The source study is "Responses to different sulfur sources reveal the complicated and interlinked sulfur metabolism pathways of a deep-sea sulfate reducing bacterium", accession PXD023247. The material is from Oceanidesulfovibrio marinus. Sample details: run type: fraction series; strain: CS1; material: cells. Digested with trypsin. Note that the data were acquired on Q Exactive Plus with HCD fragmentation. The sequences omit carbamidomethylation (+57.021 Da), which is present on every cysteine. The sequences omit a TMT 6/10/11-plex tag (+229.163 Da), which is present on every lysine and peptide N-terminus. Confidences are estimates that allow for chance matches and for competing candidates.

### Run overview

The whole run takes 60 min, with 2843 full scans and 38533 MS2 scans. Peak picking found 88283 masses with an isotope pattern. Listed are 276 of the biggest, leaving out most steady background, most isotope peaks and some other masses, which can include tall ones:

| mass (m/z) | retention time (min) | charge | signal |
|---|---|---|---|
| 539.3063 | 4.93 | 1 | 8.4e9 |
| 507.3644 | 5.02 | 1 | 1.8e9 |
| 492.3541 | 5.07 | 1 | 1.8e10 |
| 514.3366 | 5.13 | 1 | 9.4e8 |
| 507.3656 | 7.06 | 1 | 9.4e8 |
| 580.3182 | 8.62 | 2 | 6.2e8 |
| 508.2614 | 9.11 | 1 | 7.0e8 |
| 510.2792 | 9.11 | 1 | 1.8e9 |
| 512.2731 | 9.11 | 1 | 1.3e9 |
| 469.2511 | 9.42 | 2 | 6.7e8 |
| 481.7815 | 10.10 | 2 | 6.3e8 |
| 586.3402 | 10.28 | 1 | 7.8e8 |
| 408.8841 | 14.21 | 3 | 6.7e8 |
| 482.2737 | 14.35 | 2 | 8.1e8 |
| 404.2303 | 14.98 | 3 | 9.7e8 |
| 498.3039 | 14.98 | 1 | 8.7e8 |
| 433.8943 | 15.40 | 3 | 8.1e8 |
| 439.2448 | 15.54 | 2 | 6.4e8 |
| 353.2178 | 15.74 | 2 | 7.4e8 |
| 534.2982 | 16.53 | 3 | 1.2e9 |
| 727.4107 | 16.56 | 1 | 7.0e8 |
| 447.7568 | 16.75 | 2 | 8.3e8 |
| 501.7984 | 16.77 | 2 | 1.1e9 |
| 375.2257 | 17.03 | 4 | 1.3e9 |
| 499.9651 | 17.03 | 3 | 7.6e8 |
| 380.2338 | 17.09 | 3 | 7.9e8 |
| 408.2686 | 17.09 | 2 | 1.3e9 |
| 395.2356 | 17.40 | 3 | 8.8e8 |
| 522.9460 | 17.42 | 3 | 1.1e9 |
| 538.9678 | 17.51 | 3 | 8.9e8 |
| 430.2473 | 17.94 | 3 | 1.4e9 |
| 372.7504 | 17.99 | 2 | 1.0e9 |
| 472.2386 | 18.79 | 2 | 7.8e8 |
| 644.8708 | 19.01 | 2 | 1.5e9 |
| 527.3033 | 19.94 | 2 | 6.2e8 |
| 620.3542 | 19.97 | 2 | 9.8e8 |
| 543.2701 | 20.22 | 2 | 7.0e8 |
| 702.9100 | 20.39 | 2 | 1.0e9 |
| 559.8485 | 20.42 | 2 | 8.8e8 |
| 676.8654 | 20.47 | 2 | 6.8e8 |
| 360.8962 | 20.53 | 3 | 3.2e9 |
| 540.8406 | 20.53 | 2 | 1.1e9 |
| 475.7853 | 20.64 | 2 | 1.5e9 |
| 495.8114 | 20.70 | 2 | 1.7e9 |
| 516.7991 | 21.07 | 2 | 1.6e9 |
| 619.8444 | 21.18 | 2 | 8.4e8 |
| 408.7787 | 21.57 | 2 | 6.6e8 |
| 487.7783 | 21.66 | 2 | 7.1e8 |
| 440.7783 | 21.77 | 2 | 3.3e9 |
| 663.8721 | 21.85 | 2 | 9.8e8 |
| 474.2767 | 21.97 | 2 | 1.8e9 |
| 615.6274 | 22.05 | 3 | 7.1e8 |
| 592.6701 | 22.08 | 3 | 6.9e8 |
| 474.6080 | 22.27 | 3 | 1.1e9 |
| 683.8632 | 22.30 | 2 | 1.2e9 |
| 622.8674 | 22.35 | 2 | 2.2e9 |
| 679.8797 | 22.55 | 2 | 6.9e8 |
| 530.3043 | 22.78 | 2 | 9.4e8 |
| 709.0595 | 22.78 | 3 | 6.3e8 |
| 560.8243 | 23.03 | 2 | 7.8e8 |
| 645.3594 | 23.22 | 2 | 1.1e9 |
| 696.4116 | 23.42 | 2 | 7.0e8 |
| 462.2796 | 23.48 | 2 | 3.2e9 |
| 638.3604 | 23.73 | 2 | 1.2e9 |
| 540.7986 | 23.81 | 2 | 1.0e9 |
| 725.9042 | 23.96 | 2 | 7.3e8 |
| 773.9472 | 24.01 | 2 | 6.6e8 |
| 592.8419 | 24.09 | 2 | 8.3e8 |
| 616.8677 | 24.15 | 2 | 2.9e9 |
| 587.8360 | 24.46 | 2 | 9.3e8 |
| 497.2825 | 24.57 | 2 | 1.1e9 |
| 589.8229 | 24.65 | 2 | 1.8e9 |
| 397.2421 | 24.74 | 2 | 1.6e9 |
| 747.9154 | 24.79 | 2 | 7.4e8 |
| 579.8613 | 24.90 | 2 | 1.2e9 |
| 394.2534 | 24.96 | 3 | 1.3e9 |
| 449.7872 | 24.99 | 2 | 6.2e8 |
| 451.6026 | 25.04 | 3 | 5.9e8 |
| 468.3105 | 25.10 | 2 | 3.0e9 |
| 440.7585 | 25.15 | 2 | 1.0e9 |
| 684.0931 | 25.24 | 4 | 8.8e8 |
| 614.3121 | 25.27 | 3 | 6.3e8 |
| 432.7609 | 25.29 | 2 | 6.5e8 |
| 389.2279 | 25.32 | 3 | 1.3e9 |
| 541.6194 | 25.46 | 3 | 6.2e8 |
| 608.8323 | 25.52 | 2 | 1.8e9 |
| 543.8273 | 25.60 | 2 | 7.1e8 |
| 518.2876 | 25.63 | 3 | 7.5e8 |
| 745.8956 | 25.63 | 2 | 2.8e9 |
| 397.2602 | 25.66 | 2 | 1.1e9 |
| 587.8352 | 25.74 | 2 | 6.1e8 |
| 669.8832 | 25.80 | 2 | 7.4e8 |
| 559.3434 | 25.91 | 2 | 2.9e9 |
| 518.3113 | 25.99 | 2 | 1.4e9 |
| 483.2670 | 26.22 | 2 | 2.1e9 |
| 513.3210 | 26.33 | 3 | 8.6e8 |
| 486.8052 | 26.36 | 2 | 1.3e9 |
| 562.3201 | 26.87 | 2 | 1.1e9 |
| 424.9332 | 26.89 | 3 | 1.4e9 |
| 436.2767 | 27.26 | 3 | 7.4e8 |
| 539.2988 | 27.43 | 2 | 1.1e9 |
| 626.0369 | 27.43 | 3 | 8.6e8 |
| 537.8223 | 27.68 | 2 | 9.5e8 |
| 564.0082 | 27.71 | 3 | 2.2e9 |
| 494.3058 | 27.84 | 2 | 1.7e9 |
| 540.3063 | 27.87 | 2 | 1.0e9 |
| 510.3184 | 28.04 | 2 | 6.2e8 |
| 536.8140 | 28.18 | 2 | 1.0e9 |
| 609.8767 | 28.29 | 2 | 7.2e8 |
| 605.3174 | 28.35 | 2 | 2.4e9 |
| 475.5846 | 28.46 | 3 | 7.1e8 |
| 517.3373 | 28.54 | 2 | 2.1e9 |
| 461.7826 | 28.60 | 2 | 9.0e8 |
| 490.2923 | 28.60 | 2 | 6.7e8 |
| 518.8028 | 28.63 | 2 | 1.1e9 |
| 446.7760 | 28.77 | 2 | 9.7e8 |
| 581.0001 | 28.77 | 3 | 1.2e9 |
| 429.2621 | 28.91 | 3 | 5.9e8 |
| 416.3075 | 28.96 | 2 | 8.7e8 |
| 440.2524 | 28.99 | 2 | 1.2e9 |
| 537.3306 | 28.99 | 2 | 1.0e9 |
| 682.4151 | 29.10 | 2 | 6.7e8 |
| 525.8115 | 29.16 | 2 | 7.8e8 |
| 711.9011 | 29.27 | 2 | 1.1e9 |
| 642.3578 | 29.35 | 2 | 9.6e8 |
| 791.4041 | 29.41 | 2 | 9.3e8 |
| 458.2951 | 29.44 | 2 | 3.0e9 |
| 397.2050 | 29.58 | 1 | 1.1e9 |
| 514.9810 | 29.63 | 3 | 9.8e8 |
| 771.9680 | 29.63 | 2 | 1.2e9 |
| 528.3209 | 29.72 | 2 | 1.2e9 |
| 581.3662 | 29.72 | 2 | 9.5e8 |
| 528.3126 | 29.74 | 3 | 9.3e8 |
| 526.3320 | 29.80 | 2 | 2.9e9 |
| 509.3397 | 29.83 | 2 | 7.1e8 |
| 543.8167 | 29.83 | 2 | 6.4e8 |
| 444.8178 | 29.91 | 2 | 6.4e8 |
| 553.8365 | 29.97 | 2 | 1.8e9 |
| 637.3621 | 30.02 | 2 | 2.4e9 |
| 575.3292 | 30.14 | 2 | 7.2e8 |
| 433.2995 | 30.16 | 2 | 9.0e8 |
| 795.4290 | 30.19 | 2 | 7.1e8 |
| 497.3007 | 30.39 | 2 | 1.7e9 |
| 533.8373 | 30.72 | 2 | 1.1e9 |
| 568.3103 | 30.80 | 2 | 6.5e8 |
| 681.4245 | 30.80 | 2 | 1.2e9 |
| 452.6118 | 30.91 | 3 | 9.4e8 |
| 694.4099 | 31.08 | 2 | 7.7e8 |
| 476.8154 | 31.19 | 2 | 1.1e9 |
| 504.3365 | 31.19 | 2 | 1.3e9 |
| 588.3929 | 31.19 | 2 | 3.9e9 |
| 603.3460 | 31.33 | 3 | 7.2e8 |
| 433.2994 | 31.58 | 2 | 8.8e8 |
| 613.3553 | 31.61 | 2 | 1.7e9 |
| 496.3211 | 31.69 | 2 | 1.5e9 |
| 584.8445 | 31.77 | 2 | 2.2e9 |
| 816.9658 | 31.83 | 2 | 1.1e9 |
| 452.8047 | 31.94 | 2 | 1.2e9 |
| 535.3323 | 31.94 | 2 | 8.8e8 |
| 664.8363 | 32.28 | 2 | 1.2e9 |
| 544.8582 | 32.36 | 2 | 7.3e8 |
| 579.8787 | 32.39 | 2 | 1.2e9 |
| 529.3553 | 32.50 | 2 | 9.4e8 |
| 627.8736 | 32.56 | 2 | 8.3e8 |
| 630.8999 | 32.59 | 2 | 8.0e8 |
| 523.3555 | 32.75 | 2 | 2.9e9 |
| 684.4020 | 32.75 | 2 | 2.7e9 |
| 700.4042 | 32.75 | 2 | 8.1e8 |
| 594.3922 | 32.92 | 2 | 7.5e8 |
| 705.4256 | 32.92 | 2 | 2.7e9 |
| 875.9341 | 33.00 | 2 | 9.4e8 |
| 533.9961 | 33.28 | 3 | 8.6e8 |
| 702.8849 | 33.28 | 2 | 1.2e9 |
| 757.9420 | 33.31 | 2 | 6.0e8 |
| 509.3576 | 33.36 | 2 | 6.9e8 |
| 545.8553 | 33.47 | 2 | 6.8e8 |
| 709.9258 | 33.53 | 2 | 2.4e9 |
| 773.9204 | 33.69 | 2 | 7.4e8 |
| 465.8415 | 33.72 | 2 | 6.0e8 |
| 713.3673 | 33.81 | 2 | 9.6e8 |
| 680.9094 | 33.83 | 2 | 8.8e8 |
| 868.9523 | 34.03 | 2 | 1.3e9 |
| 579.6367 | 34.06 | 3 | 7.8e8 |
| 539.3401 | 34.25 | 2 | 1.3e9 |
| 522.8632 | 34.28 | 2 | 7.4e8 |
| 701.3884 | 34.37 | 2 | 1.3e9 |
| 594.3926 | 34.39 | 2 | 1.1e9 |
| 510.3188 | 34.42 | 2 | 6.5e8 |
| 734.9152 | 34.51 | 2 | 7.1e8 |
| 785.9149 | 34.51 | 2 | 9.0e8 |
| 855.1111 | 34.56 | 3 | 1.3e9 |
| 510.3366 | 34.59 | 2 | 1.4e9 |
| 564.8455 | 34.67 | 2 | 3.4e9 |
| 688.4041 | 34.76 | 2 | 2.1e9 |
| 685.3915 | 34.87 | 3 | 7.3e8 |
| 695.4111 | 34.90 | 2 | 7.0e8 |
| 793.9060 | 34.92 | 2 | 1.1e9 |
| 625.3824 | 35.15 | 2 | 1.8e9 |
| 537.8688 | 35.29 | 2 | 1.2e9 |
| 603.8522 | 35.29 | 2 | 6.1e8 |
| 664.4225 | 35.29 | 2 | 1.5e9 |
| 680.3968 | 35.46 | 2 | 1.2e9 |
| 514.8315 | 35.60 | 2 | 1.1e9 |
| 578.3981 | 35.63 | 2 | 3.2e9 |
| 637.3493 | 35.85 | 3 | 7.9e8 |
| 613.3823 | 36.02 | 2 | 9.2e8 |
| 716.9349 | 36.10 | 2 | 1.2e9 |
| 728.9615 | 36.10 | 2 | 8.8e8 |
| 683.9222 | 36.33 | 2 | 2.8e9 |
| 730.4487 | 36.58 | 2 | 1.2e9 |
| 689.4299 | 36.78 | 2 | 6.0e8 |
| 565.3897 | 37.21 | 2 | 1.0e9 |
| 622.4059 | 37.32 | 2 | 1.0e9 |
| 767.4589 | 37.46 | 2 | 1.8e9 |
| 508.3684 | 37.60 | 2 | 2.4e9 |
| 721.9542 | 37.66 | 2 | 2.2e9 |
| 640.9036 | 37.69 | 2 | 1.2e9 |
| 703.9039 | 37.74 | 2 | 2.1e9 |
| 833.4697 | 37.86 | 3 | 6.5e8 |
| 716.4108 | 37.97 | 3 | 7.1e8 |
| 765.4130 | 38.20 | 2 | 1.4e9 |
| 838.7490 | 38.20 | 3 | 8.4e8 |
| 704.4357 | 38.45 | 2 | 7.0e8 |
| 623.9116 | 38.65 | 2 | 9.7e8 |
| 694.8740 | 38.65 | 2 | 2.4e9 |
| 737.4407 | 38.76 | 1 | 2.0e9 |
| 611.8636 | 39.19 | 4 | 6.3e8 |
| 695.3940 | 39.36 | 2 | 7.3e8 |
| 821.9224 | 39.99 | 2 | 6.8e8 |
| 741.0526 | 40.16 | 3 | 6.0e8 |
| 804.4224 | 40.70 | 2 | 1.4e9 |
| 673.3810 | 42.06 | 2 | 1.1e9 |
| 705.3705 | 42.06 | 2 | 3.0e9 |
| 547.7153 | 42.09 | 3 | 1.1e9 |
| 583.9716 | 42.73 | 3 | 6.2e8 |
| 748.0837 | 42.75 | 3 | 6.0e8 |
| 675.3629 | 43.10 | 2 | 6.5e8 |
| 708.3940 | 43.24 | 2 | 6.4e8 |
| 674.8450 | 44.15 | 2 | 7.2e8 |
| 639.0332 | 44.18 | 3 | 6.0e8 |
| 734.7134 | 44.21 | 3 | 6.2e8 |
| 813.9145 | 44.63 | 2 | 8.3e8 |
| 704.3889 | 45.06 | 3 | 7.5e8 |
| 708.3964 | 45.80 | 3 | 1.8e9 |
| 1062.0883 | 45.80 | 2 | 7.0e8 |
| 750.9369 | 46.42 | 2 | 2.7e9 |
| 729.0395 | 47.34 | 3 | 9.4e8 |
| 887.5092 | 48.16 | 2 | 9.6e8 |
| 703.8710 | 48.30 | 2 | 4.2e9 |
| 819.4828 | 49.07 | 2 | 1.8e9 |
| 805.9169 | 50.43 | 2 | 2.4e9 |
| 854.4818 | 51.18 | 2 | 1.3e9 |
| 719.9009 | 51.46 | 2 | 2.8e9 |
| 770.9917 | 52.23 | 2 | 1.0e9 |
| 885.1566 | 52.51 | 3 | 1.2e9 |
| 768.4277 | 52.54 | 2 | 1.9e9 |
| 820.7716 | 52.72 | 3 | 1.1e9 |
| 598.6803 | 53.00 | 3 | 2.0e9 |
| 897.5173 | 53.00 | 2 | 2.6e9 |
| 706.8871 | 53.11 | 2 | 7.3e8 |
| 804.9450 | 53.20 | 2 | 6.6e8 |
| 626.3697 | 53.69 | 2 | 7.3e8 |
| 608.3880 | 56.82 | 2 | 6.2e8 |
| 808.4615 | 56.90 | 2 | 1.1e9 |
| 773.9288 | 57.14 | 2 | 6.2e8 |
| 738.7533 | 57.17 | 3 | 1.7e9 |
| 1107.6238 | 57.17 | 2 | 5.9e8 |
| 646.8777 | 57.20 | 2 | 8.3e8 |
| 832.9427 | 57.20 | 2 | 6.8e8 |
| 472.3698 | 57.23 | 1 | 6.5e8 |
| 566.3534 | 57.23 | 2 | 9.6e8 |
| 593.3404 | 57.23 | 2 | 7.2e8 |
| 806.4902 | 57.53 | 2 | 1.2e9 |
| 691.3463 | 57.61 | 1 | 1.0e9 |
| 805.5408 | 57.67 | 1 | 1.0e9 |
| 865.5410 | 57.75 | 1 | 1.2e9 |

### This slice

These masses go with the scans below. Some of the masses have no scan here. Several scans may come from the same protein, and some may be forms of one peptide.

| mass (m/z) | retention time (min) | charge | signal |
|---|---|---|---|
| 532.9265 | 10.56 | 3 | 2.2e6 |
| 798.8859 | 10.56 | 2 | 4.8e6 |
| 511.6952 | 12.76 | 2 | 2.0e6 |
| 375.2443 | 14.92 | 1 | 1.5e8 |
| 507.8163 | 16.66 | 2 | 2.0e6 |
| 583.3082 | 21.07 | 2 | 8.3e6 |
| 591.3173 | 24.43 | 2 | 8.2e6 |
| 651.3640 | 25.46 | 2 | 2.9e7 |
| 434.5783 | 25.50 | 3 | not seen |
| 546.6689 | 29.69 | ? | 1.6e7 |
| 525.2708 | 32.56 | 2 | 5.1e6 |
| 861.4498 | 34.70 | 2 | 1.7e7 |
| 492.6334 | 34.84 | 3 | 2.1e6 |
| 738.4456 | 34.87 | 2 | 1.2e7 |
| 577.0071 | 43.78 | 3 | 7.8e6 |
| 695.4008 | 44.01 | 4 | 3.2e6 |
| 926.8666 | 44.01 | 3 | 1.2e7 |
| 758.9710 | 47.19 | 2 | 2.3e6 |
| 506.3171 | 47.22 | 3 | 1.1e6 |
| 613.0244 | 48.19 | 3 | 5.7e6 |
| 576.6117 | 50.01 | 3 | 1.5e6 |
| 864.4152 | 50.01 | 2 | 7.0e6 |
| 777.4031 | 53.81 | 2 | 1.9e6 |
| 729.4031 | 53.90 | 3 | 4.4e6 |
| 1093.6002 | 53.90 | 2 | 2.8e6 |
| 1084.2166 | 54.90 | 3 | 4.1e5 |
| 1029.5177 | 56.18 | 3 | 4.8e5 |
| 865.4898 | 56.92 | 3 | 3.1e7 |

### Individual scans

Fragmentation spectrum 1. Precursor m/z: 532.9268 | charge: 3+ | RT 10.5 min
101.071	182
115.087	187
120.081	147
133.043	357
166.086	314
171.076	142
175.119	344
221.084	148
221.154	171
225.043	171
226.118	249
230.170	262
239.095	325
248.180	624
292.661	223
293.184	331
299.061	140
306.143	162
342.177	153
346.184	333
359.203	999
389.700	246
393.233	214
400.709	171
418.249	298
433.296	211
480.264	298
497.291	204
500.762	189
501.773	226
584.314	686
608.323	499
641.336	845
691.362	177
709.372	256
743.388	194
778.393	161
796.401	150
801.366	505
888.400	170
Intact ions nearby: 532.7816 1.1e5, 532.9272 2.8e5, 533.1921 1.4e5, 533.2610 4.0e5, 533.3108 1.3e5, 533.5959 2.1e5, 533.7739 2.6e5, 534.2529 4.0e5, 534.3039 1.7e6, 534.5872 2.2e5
Fragment matches:
Imm-Q 101.071
Imm-C(cam) 133.043
y1 175.119
internal PQ 226.118
tag ion 230.170
y5++ 292.661
y3-NH3 342.177
y3 359.203
b1 393.233
b2 480.264
y5 584.314
b3 608.323
y6 641.336
b4-H2O 691.362
b4 709.372
b5-H2O 778.393
b5 796.401
y7 801.366
y8 888.400
Top candidate: YSQTSCGPQPSR
Reliability: 99%
Source protein: Envelope stress response membrane protein PspC (DQK91_04005, A0A6P1ZJS9)

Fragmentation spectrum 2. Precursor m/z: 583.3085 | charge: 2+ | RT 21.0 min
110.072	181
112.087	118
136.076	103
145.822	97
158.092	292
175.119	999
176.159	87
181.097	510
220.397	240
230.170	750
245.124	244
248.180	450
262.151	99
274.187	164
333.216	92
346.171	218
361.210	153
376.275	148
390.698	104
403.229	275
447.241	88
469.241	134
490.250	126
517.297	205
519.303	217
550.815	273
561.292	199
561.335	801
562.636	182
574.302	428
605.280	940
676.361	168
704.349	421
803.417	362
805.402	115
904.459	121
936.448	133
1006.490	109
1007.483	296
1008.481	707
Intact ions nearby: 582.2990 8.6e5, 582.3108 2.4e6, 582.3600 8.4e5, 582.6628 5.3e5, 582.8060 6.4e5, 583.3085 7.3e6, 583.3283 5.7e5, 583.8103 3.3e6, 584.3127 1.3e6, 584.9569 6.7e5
Fragment matches:
Imm-R-NH3 112.087
y1-NH3 158.092
y1 175.119
tag ion 230.170
y2-NH3 245.124
y2 262.151
a1 333.216
y3-NH3 346.171
b1 361.210
b2 490.250
y5 561.335
p-H2O++ 574.302
b3 605.280
y6 676.361
b4 704.349
b5 803.417
y7 805.402
b6 904.459
Top candidate: MEDVVTSR
Reliability: 99%
Source protein: Envelope stress response membrane protein PspC (DQK91_04005, A0A6P1ZJS9)

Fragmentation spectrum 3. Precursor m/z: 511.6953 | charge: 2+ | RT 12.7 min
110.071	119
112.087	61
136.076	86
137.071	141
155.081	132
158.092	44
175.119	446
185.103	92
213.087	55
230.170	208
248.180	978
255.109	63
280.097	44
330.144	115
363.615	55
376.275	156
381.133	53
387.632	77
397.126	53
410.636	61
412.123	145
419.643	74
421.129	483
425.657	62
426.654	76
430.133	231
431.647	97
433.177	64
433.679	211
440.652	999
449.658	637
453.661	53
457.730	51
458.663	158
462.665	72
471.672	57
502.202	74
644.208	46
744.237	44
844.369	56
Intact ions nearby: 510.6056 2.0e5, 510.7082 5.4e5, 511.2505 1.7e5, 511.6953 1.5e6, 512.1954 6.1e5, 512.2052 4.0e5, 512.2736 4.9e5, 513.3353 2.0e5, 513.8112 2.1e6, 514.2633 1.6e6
Fragment matches: none made
Top candidate: unassigned

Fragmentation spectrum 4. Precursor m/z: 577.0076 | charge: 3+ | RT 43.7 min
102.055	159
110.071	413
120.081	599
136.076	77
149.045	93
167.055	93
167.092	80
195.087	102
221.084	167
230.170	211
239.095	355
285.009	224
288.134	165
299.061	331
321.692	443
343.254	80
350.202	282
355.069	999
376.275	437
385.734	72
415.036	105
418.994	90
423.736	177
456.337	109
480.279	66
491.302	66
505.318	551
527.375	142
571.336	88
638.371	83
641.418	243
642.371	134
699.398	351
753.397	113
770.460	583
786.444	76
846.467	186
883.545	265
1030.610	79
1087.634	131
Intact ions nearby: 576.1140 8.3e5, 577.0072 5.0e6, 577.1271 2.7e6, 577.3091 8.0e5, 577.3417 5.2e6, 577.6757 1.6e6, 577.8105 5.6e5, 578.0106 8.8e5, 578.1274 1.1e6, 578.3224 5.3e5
Fragment matches:
Imm-E 102.055
Imm-H 110.071
Imm-F 120.081
internal GH-CO 167.092
internal GH 195.087
tag ion 230.170
y3++ 321.692
b1 343.254
y4++ 350.202
y1 376.275
y5++ 423.736
b2 456.337
y6++ 480.279
y2 505.318
b3 527.375
p-NH3+++ 571.336
b4 641.418
y3 642.371
y4 699.398
b5 770.460
y5 846.467
b6 883.545
b7 1030.610
b8 1087.634
Top candidate: LLANELFGHEK
Reliability: 99%
Source protein: Sigma-54-dependent Fis family transcriptional regulator (E8L03_15905, A0ABX6NIA7)

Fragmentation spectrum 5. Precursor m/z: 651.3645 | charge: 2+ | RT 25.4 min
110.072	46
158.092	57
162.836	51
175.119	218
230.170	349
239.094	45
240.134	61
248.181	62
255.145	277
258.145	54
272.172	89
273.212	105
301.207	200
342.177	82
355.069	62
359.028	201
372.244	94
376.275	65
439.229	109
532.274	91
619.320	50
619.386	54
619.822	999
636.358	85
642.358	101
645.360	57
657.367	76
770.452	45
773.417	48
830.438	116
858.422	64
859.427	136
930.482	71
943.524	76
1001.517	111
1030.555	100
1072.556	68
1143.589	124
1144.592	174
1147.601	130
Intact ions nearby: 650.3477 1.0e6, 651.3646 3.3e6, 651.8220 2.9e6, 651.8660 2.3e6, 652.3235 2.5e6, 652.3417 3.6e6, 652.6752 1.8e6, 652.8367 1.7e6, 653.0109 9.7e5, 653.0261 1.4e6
Fragment matches:
y1-NH3 158.092
y1 175.119
tag ion 230.170
internal GLS-H2O 240.134
y2-NH3 255.145
internal GLS 258.145
y2 272.172
a1 273.212
b1 301.207
y3-NH3 342.177
b2 372.244
b3 532.274
p-H2O++ 642.358
b4 645.360
y7 657.367
y8 770.452
b6 773.417
b7 830.438
y9 930.482
b8 943.524
y10 1001.517
b9 1030.555
Top candidate: AACIGAGLSPR
Reliability: 99%
Source protein: DUF4392 domain-containing protein (DQK91_14720, A0A6P1ZDL1)

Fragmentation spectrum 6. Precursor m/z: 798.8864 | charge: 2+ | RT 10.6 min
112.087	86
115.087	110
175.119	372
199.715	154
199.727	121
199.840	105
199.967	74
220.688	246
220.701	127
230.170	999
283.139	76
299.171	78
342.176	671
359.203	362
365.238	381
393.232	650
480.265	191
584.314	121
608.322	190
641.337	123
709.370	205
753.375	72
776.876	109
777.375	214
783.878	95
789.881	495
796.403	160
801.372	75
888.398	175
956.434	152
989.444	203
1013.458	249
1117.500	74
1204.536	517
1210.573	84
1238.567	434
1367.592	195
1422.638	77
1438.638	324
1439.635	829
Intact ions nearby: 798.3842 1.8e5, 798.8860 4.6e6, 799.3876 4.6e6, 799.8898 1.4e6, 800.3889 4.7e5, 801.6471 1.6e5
Same neutral mass as scan 1, at another charge and at about the same time. Shared peaks include scan 1's b4, b5, y1, y3, y5, y6, y7 and y8.
Fragment matches:
Imm-R-NH3 112.087
y1 175.119
tag ion 230.170
internal GPQ 283.139
y3-NH3 342.176
y3 359.203
a1 365.238
b1 393.232
b2 480.265
y5 584.314
b3 608.322
y6 641.337
b4 709.370
p-H2O++ 789.881
b5 796.403
y7 801.372
y8 888.398
b6 956.434
y9 989.444
b7 1013.458
y10 1117.500
y11 1204.536
a9 1210.573
b9 1238.567
b11 1422.638
Top candidate: YSQTSCGPQPSR
Reliability: 99%
Source protein: Envelope stress response membrane protein PspC (DQK91_04005, A0A6P1ZJS9)

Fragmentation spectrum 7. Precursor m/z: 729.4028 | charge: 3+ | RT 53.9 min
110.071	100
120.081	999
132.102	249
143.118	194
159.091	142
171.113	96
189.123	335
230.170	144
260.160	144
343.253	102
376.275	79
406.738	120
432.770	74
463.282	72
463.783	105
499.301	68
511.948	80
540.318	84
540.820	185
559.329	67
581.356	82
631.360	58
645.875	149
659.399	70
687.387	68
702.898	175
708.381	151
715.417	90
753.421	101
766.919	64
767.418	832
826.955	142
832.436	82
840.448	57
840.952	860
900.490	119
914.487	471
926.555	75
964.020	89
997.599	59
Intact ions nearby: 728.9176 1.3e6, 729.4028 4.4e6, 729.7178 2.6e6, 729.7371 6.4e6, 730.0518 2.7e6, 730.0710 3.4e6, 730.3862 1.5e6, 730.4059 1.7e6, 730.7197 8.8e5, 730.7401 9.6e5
Fragment matches:
Imm-F 120.081
y1 132.102
y2-H2O 171.113
y2 189.123
tag ion 230.170
y3 260.160
b3++ 432.770
b6++ 581.356
b7++ 645.875
b8++ 702.898
b9++ 767.418
b10-NH3++ 832.436
b10++ 840.952
b11++ 914.487
b12++ 964.020
Top candidate: YNKPSLENEFFVAGI
Reliability: 99%
Source protein: 3'(2'),5'-bisphosphate nucleotidase CysQ (cysQ, A0ABX6NF94)

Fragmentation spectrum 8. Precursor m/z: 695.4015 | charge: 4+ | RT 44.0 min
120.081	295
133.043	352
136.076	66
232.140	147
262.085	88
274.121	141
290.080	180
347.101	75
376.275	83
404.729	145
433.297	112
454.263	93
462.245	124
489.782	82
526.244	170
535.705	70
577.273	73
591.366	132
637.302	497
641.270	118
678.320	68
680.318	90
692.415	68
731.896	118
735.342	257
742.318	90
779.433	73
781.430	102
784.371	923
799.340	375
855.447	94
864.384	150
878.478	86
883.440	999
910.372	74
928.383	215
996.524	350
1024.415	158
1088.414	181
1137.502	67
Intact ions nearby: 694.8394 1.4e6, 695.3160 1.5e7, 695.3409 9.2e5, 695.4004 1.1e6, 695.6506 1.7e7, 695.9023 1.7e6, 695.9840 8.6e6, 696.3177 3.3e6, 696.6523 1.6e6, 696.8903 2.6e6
Fragment matches:
y1 376.275
b5++ 404.729
y2 433.297
b6++ 454.263
b7++ 489.782
y4 591.366
y5 692.415
b12++ 731.896
b13++ 781.430
y7 878.478
Top candidate: EHIAQVAPVSSNVLILGETGTGK
Reliability: 90%
Source protein: Sigma-54-dependent Fis family transcriptional regulator (E8L03_15905, A0ABX6NIA7)
Likely interfering peptide: EYDFVLCEGTDFM[Oxidation]GR, charge 3, m/z 695.32; its peaks: y2 232.140, y4 526.244, b3 637.302, y5 641.270, y6 742.318, b4 784.371, y7 799.340, b5 883.440, y8 928.383, b6 996.524, y9 1088.414

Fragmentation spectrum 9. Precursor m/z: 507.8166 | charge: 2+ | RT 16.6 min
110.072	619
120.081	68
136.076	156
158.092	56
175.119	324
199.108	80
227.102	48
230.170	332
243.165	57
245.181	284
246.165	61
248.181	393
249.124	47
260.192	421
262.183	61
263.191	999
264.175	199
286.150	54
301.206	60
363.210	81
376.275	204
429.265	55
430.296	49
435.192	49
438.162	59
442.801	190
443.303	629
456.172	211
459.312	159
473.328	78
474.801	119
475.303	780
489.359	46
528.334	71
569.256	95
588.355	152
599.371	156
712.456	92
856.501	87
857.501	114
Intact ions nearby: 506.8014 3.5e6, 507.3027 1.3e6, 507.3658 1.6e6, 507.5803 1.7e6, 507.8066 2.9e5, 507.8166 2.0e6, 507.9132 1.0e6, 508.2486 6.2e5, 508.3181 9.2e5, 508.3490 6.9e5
Fragment matches:
y1-NH3 158.092
y1 175.119
tag ion 230.170
y2-NH3 286.150
b1 301.206
b2 429.265
b3 528.334
b4 599.371
b5 712.456
Top candidate: AQVALQR
Reliability: 90%
Source protein: ATP synthase epsilon chain (atpC, A0A6P1ZNR2)

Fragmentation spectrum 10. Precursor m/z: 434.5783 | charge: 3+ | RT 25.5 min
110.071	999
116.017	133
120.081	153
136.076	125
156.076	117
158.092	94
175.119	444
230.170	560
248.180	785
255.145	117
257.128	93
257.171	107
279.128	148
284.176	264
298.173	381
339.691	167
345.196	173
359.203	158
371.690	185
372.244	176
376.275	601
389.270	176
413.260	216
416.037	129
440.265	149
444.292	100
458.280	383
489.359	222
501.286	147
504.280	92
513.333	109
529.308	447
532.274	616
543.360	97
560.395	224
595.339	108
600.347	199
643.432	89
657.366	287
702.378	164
Same neutral mass as scan 5, at another charge and at about the same time. The peaks in common include scan 5's b2, b3, y1 and y7.
Fragment matches:
y1-NH3 158.092
y1 175.119
tag ion 230.170
y2-NH3 255.145
internal LSP 298.173
y3 359.203
b2 372.244
a3 504.280
y5 529.308
b3 532.274
y6 600.347
y7 657.366
b5 702.378
Top candidate: AACIGAGLSPR
Reliability: 99%
Source protein: DUF4392 domain-containing protein (DQK91_14720, A0A6P1ZDL1)

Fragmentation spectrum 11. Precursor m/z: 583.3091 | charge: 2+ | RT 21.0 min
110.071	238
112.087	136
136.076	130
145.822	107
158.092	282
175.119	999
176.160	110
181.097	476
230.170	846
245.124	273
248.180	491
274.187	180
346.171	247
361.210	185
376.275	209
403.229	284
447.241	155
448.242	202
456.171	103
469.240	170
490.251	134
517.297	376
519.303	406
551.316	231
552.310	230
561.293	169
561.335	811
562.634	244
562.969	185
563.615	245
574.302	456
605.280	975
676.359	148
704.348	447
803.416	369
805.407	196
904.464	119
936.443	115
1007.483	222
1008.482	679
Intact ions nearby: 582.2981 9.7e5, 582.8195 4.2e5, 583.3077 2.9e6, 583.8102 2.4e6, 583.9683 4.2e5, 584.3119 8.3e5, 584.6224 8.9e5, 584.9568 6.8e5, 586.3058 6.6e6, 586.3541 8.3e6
Same precursor as scan 2 and at about the same time. The peaks in common include that scan's b3, b4, b5, b6, y1, y5, y6 and y7.
Fragment matches:
Imm-R-NH3 112.087
y1-NH3 158.092
y1 175.119
tag ion 230.170
y2-NH3 245.124
y3-NH3 346.171
b1 361.210
b2 490.251
y5 561.335
p-H2O++ 574.302
b3 605.280
y6 676.359
b4 704.348
b5 803.416
y7 805.407
b6 904.464
Top candidate: MEDVVTSR
Reliability: 99%
Source protein: Envelope stress response membrane protein PspC (DQK91_04005, A0A6P1ZJS9)

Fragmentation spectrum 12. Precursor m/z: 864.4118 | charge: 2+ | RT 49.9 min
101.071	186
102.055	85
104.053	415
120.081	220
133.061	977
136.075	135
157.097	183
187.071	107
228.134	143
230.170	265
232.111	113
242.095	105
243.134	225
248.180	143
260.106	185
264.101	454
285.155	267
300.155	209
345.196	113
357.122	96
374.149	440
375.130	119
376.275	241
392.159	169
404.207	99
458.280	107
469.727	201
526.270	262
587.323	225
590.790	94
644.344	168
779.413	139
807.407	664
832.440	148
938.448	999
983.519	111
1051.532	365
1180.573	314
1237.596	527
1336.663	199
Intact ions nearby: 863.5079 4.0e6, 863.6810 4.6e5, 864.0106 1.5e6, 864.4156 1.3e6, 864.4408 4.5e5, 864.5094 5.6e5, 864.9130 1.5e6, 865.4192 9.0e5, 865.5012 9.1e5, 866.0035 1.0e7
Fragment matches:
Imm-Q 101.071
Imm-E 102.055
Imm-M 104.053
y1 133.061
Imm-Y 136.075
internal GV 157.097
internal EG 187.071
internal VQ 228.134
tag ion 230.170
internal QM-CO 232.111
internal LE 243.134
internal QM 260.106
y2 264.101
internal GVQ 285.155
internal LEG 300.155
b1 345.196
y3-H2O 374.149
y3-NH3 375.130
y3 392.159
b2 458.280
b3 587.323
b4 644.344
a5 779.413
b5 807.407
b6 938.448
b7 1051.532
b8 1180.573
b9 1237.596
b10 1336.663
Top candidate: DLEGYMLEGVQMN
Reliability: 99%
Source protein: UPF0597 protein E8L03_07345 (E8L03_07345, A0ABX6NGA8)

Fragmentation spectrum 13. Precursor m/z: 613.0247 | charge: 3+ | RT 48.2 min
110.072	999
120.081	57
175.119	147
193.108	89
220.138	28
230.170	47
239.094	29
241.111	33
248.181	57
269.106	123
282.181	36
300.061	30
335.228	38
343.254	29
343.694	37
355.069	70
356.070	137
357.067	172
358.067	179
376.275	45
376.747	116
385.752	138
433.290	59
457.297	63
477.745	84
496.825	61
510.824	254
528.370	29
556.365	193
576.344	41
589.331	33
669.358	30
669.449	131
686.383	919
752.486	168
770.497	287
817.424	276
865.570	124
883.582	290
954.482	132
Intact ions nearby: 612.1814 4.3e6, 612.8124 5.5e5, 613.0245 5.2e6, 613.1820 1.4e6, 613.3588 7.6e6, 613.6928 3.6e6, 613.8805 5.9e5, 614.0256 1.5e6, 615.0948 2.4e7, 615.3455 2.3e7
Fragment matches:
Imm-H 110.072
y1 175.119
tag ion 230.170
internal HM-CO 241.111
internal HM 269.106
b1 343.254
y6++ 343.694
b2 457.297
y8++ 477.745
b7++ 510.824
a3 528.370
b3 556.365
b8++ 576.344
y5 589.331
y6-NH3 669.358
b4 669.449
y6 686.383
b5-H2O 752.486
b5 770.497
y7 817.424
b6-H2O 865.570
b6 883.582
y8 954.482
Top candidate: LNVITIHMPTLAER
Reliability: 99%
Source protein: Sigma-54-dependent Fis family transcriptional regulator (E8L03_15905, A0ABX6NIA7)

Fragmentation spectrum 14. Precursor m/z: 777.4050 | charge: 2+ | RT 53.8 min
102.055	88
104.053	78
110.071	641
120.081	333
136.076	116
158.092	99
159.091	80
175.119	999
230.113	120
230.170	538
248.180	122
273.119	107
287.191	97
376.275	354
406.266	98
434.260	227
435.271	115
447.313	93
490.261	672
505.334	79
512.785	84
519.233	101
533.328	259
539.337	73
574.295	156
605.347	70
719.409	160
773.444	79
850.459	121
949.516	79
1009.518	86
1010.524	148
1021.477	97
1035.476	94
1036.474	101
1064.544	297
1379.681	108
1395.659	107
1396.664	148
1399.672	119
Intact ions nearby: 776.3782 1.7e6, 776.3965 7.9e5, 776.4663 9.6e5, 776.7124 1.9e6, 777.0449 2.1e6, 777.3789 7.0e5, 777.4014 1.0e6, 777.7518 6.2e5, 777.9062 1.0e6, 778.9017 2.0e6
Fragment matches:
Imm-M 104.053
Imm-F 120.081
y1-NH3 158.092
Imm-W 159.091
y1 175.119
tag ion 230.170
y2-NH3 273.119
b1 287.191
a2 406.266
b2 434.260
y4 490.261
a3 505.334
b3 533.328
b4 719.409
b6 949.516
y8 1021.477
b7 1064.544
b10 1379.681
Top candidate: GFVWMVDSLDR
Reliability: 99%
Source protein: tRNA pseudouridine synthase A (truA, A0A6P1ZJW7)

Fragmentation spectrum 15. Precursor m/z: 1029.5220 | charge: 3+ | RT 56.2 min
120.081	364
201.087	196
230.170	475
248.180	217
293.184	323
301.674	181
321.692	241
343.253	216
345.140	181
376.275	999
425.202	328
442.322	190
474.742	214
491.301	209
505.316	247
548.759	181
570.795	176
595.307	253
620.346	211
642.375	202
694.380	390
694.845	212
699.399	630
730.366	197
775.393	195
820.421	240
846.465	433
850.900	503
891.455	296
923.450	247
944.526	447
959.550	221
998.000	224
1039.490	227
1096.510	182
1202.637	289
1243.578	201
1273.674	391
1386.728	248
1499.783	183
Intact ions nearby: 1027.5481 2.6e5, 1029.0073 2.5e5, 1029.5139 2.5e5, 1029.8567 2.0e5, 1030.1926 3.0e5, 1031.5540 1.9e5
Compared with scan 4, the neutral mass is about 1357.54 Da heavier. The peaks in common include that scan's y1, y2, y3, y3++, y4 and y5.
Fragment matches:
Imm-F 120.081
tag ion 230.170
y3++ 321.692
internal TEN 345.140
y1 376.275
y2 505.316
b3 595.307
y3 642.375
b4 694.380
y4 699.399
y5 846.465
y6 959.550
b7 1039.490
b8 1096.510
y8 1202.637
b9 1243.578
y9 1273.674
Top candidate: FM[Oxidation]AVNCAGFTENLLANELFGHEK
Reliability: 99%
Source protein: Sigma-54-dependent Fis family transcriptional regulator (E8L03_15905, A0ABX6NIA7)

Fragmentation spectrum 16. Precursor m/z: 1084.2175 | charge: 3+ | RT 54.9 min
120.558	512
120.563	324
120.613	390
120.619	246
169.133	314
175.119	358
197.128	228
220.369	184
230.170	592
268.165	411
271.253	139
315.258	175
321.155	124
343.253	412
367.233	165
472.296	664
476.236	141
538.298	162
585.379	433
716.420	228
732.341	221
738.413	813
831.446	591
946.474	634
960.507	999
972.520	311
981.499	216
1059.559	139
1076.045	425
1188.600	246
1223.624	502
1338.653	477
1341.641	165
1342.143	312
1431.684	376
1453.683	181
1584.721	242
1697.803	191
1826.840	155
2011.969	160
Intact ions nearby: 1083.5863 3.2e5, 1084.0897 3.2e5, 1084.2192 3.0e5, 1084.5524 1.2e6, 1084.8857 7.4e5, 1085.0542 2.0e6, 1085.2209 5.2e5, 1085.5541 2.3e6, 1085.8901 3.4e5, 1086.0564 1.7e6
Fragment matches:
tag ion 230.170
b2 476.236
b10++ 732.341
b12++ 960.507
b19++ 1341.641
b19++ M+1 1342.143
Top candidate: MDLHEFFANEVKPAM[Oxidation]GCTEPVAVAL
Reliability: 45%
Source protein: UPF0597 protein E8L03_07345 (E8L03_07345, A0ABX6NGA8), if the peptide is right

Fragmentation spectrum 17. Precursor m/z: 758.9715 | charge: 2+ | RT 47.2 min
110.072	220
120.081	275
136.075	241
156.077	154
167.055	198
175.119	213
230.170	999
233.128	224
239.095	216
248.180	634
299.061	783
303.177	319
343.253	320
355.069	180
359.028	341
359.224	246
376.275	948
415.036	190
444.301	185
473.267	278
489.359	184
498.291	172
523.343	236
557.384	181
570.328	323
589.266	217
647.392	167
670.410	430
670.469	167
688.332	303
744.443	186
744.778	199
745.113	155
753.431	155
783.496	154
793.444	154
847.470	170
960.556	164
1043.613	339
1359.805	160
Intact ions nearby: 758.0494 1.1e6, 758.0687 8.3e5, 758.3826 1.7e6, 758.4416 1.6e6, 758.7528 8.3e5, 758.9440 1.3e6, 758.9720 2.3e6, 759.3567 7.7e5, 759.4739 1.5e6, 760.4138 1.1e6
Fragment matches:
tag ion 230.170
b1 343.253
y1 376.275
b2 444.301
b3 557.384
y4 647.392
b4 670.469
y6 847.470
y7 960.556
Top candidate: ITILAEAAEK
Reliability: 99%
Source protein: ATP synthase epsilon chain (atpC, A0A6P1ZNR2)

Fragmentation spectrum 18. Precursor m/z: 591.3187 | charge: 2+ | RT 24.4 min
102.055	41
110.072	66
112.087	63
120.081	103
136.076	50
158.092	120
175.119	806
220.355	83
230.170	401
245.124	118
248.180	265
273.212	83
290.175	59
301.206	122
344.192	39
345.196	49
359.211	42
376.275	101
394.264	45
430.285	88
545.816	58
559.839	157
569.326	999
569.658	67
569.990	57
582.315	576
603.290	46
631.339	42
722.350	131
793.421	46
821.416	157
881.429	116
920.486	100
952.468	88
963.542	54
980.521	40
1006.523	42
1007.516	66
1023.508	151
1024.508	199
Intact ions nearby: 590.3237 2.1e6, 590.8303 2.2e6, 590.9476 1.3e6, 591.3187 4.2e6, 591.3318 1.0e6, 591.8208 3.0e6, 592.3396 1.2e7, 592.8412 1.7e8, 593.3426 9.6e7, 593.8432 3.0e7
Fragment matches:
Imm-R-NH3 112.087
Imm-F 120.081
y1-NH3 158.092
y1 175.119
tag ion 230.170
y2-NH3 245.124
a1 273.212
b1 301.206
y3-NH3 344.192
p-H2O++ 582.315
y5-NH3 603.290
b5 722.350
a6 793.421
b6 821.416
y8 881.429
b7 920.486
b8 1007.516
Top candidate: AGFGCVVSR
Reliability: 99%
Source protein: FdhD protein (E8L03_11305, A0ABX6NIN5)

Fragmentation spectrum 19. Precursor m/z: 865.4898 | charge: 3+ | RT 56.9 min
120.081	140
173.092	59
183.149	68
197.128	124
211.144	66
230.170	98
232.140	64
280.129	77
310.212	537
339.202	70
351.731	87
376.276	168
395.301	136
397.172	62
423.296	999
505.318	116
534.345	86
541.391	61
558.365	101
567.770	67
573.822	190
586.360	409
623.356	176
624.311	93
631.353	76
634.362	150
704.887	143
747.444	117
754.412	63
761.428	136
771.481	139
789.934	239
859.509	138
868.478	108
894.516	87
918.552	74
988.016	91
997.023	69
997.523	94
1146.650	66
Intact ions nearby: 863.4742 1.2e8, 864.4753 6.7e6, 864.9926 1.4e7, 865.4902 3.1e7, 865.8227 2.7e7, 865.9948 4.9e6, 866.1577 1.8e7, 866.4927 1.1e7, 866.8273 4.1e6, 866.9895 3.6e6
Fragment matches:
Imm-F 120.081
tag ion 230.170
b2++ 351.731
y1 376.276
y3 534.345
b6++ 631.353
b7++ 704.887
b8++ 761.428
y6 859.509
b10++ 868.478
Top candidate: KDWPEFFLVDPLDGTK
Reliability: 90%
Source protein: 3'(2'),5'-bisphosphate nucleotidase CysQ (cysQ, A0ABX6NF94)

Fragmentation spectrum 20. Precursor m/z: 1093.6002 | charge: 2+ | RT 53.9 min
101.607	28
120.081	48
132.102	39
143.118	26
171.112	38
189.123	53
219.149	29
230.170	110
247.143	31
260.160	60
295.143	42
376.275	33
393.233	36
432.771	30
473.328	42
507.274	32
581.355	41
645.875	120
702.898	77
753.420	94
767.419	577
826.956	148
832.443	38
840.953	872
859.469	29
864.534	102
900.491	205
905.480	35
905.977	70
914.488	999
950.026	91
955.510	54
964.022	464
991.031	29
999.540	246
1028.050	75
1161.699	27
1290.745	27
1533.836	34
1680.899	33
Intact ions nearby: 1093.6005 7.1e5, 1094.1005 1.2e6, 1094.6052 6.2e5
The same neutral mass as scan 7, at another charge and at about the same time. Shared peaks include scan 7's b8++, b9++, b10++, b11++, b12++, y1, y2 and y3.
Fragment matches:
Imm-F 120.081
y1 132.102
y2-H2O 171.112
y2 189.123
internal FV-CO 219.149
tag ion 230.170
internal FV 247.143
y3 260.160
internal FF 295.143
b1 393.233
b2 507.274
b7++ 645.875
b8++ 702.898
b9++ 767.419
b10-NH3++ 832.443
b10++ 840.953
b3 864.534
b11-H2O++ 905.480
b11-NH3++ 905.977
b11++ 914.488
b12-NH3++ 955.510
b12++ 964.022
b13-NH3++ 991.031
b13++ 999.540
b14++ 1028.050
b6 1161.699
b7 1290.745
b9 1533.836
b10 1680.899
Top candidate: YNKPSLENEFFVAGI
Reliability: 99%
Source protein: 3'(2'),5'-bisphosphate nucleotidase CysQ (cysQ, A0ABX6NF94)

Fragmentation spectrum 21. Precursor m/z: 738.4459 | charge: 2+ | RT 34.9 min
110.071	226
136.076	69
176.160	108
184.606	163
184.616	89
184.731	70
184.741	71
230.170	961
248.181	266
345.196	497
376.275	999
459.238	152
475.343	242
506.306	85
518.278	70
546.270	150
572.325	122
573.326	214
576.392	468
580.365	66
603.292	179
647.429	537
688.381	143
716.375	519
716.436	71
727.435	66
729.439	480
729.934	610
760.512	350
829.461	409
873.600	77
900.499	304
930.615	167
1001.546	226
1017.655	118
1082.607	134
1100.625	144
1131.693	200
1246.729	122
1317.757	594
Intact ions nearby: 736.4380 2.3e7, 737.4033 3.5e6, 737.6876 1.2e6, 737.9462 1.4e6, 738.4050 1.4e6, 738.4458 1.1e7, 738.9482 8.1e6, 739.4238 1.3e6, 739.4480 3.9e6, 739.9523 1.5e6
Fragment matches:
tag ion 230.170
b1 345.196
y1 376.275
b2 459.238
y2 475.343
a3 518.278
b3 546.270
y3 576.392
b4 603.292
y4 647.429
a5 688.381
b5 716.375
p-H2O++ 729.439
p-NH3++ 729.934
y5 760.512
b6 829.461
y6 873.600
b7 900.499
y7 930.615
b8 1001.546
y8 1017.655
b9-H2O 1082.607
y9 1131.693
Top candidate: DNSGLLATVK
Reliability: 99%
Source protein: UPF0597 protein E8L03_07345 (E8L03_07345, A0ABX6NGA8)

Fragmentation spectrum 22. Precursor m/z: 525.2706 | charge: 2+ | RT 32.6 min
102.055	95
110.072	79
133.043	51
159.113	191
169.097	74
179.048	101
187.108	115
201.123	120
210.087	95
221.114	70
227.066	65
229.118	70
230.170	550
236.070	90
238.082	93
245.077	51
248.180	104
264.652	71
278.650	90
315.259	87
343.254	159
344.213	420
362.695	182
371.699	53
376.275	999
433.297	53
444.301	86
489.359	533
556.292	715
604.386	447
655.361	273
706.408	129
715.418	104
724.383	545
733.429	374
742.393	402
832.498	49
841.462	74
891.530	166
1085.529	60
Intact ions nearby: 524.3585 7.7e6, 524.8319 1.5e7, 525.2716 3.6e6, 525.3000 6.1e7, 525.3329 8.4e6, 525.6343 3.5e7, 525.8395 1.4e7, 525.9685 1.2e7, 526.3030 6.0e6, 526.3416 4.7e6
Fragment matches: none made
Top candidate: not identified

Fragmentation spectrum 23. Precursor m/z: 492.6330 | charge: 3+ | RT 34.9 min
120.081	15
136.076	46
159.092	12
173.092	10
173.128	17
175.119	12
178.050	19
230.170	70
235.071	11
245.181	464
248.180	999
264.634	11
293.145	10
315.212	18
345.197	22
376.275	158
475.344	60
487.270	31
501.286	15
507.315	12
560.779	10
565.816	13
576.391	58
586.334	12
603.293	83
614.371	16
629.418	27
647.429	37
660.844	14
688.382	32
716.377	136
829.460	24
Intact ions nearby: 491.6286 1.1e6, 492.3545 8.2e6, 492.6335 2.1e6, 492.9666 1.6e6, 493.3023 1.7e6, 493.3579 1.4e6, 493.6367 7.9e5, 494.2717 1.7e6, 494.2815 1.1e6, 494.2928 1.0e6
Same neutral mass as scan 21, at another charge and at about the same time. Recurring here: scan 21's b1, b4, b5, b6, y1, y2, y3 and y4.
Fragment matches:
tag ion 230.170
y4-H2O++ 315.212
b1 345.197
y1 376.275
y2 475.344
y3 576.391
b4 603.293
y4-H2O 629.418
y4 647.429
a5 688.382
b5 716.377
b6 829.460
Top candidate: DNSGLLATVK
Reliability: 99%
Source protein: UPF0597 protein E8L03_07345 (E8L03_07345, A0ABX6NGA8)

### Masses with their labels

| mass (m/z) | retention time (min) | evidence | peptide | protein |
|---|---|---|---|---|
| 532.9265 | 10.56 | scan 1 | YSQTSCGPQPSR | Envelope stress response membrane protein PspC (A0A6P1ZJS9) |
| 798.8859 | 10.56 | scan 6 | YSQTSCGPQPSR | Envelope stress response membrane protein PspC (A0A6P1ZJS9) |
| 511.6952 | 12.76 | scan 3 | not assigned | - |
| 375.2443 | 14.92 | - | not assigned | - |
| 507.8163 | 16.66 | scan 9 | AQVALQR | atpC |
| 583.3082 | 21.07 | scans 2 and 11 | MEDVVTSR | Envelope stress response membrane protein PspC (A0A6P1ZJS9) |
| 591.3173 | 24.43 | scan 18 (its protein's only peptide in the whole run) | AGFGCVVSR | FdhD protein (A0ABX6NIN5) (rests on one peptide) |
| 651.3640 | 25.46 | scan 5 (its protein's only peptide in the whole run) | AACIGAGLSPR | DUF4392 domain-containing protein (A0A6P1ZDL1) (rests on one peptide) |
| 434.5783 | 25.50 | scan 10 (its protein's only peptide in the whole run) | AACIGAGLSPR | DUF4392 domain-containing protein (A0A6P1ZDL1) (rests on one peptide) |
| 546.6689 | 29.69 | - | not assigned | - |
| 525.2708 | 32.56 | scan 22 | not assigned | - |
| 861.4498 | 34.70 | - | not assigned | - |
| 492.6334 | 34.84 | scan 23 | DNSGLLATVK | UPF0597 protein E8L03_07345 (A0ABX6NGA8) |
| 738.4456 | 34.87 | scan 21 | DNSGLLATVK | UPF0597 protein E8L03_07345 (A0ABX6NGA8) |
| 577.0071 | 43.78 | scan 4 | LLANELFGHEK | Sigma-54-dependent Fis family transcriptional regulator (A0ABX6NIA7) |
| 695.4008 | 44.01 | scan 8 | EHIAQVAPVSSNVLILGETGTGK | Sigma-54-dependent Fis family transcriptional regulator (A0ABX6NIA7) |
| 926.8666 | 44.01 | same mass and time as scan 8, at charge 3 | EHIAQVAPVSSNVLILGETGTGK | Sigma-54-dependent Fis family transcriptional regulator (A0ABX6NIA7) |
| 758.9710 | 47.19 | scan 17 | ITILAEAAEK | atpC |
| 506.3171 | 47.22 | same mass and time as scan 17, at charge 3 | ITILAEAAEK | atpC |
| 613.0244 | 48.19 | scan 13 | LNVITIHMPTLAER | Sigma-54-dependent Fis family transcriptional regulator (A0ABX6NIA7) |
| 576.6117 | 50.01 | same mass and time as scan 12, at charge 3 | DLEGYMLEGVQMN | UPF0597 protein E8L03_07345 (A0ABX6NGA8) |
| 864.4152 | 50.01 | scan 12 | DLEGYMLEGVQMN | UPF0597 protein E8L03_07345 (A0ABX6NGA8) |
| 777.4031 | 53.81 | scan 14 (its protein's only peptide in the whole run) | GFVWMVDSLDR | truA (rests on one peptide) |
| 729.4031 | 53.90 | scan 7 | YNKPSLENEFFVAGI | cysQ |
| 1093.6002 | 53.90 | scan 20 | YNKPSLENEFFVAGI | cysQ |
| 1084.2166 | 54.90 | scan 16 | MDLHEFFANEVKPAM[Oxidation]GCTEPVAVAL (only a guess) | UPF0597 protein E8L03_07345 (A0ABX6NGA8), if the peptide is right |
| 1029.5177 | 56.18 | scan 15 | FM[Oxidation]AVNCAGFTENLLANELFGHEK | Sigma-54-dependent Fis family transcriptional regulator (A0ABX6NIA7) |
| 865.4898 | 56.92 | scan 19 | KDWPEFFLVDPLDGTK | cysQ |

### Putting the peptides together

- Scans 1, 2, 6 and 11: 2 peptides of Envelope stress response membrane protein PspC (DQK91_04005, A0A6P1ZJS9). These scans cover residues 90-101 and 119-126 of its 142 residues.
- Scans 4, 8, 13 and 15: 4 peptides of Sigma-54-dependent Fis family transcriptional regulator (E8L03_15905, A0ABX6NIA7). These scans cover residues 156-178, 196-218 and 305-318 of its 453 residues.
- Scans 7, 19 and 20: 2 peptides of 3'(2'),5'-bisphosphate nucleotidase CysQ (cysQ, A0ABX6NF94). These scans cover residues 85-100 and 245-259 of its 259 residues.
- Scans 9 and 17: 2 peptides of ATP synthase epsilon chain (atpC, A0A6P1ZNR2). These scans cover residues 76-85 and 117-123 of its 134 residues.
- Scans 12, 21 and 23: 2 peptides of UPF0597 protein E8L03_07345 (E8L03_07345, A0ABX6NGA8). These scans cover residues 191-203 and 228-237 of its 426 residues. Scan 16 may belong here too.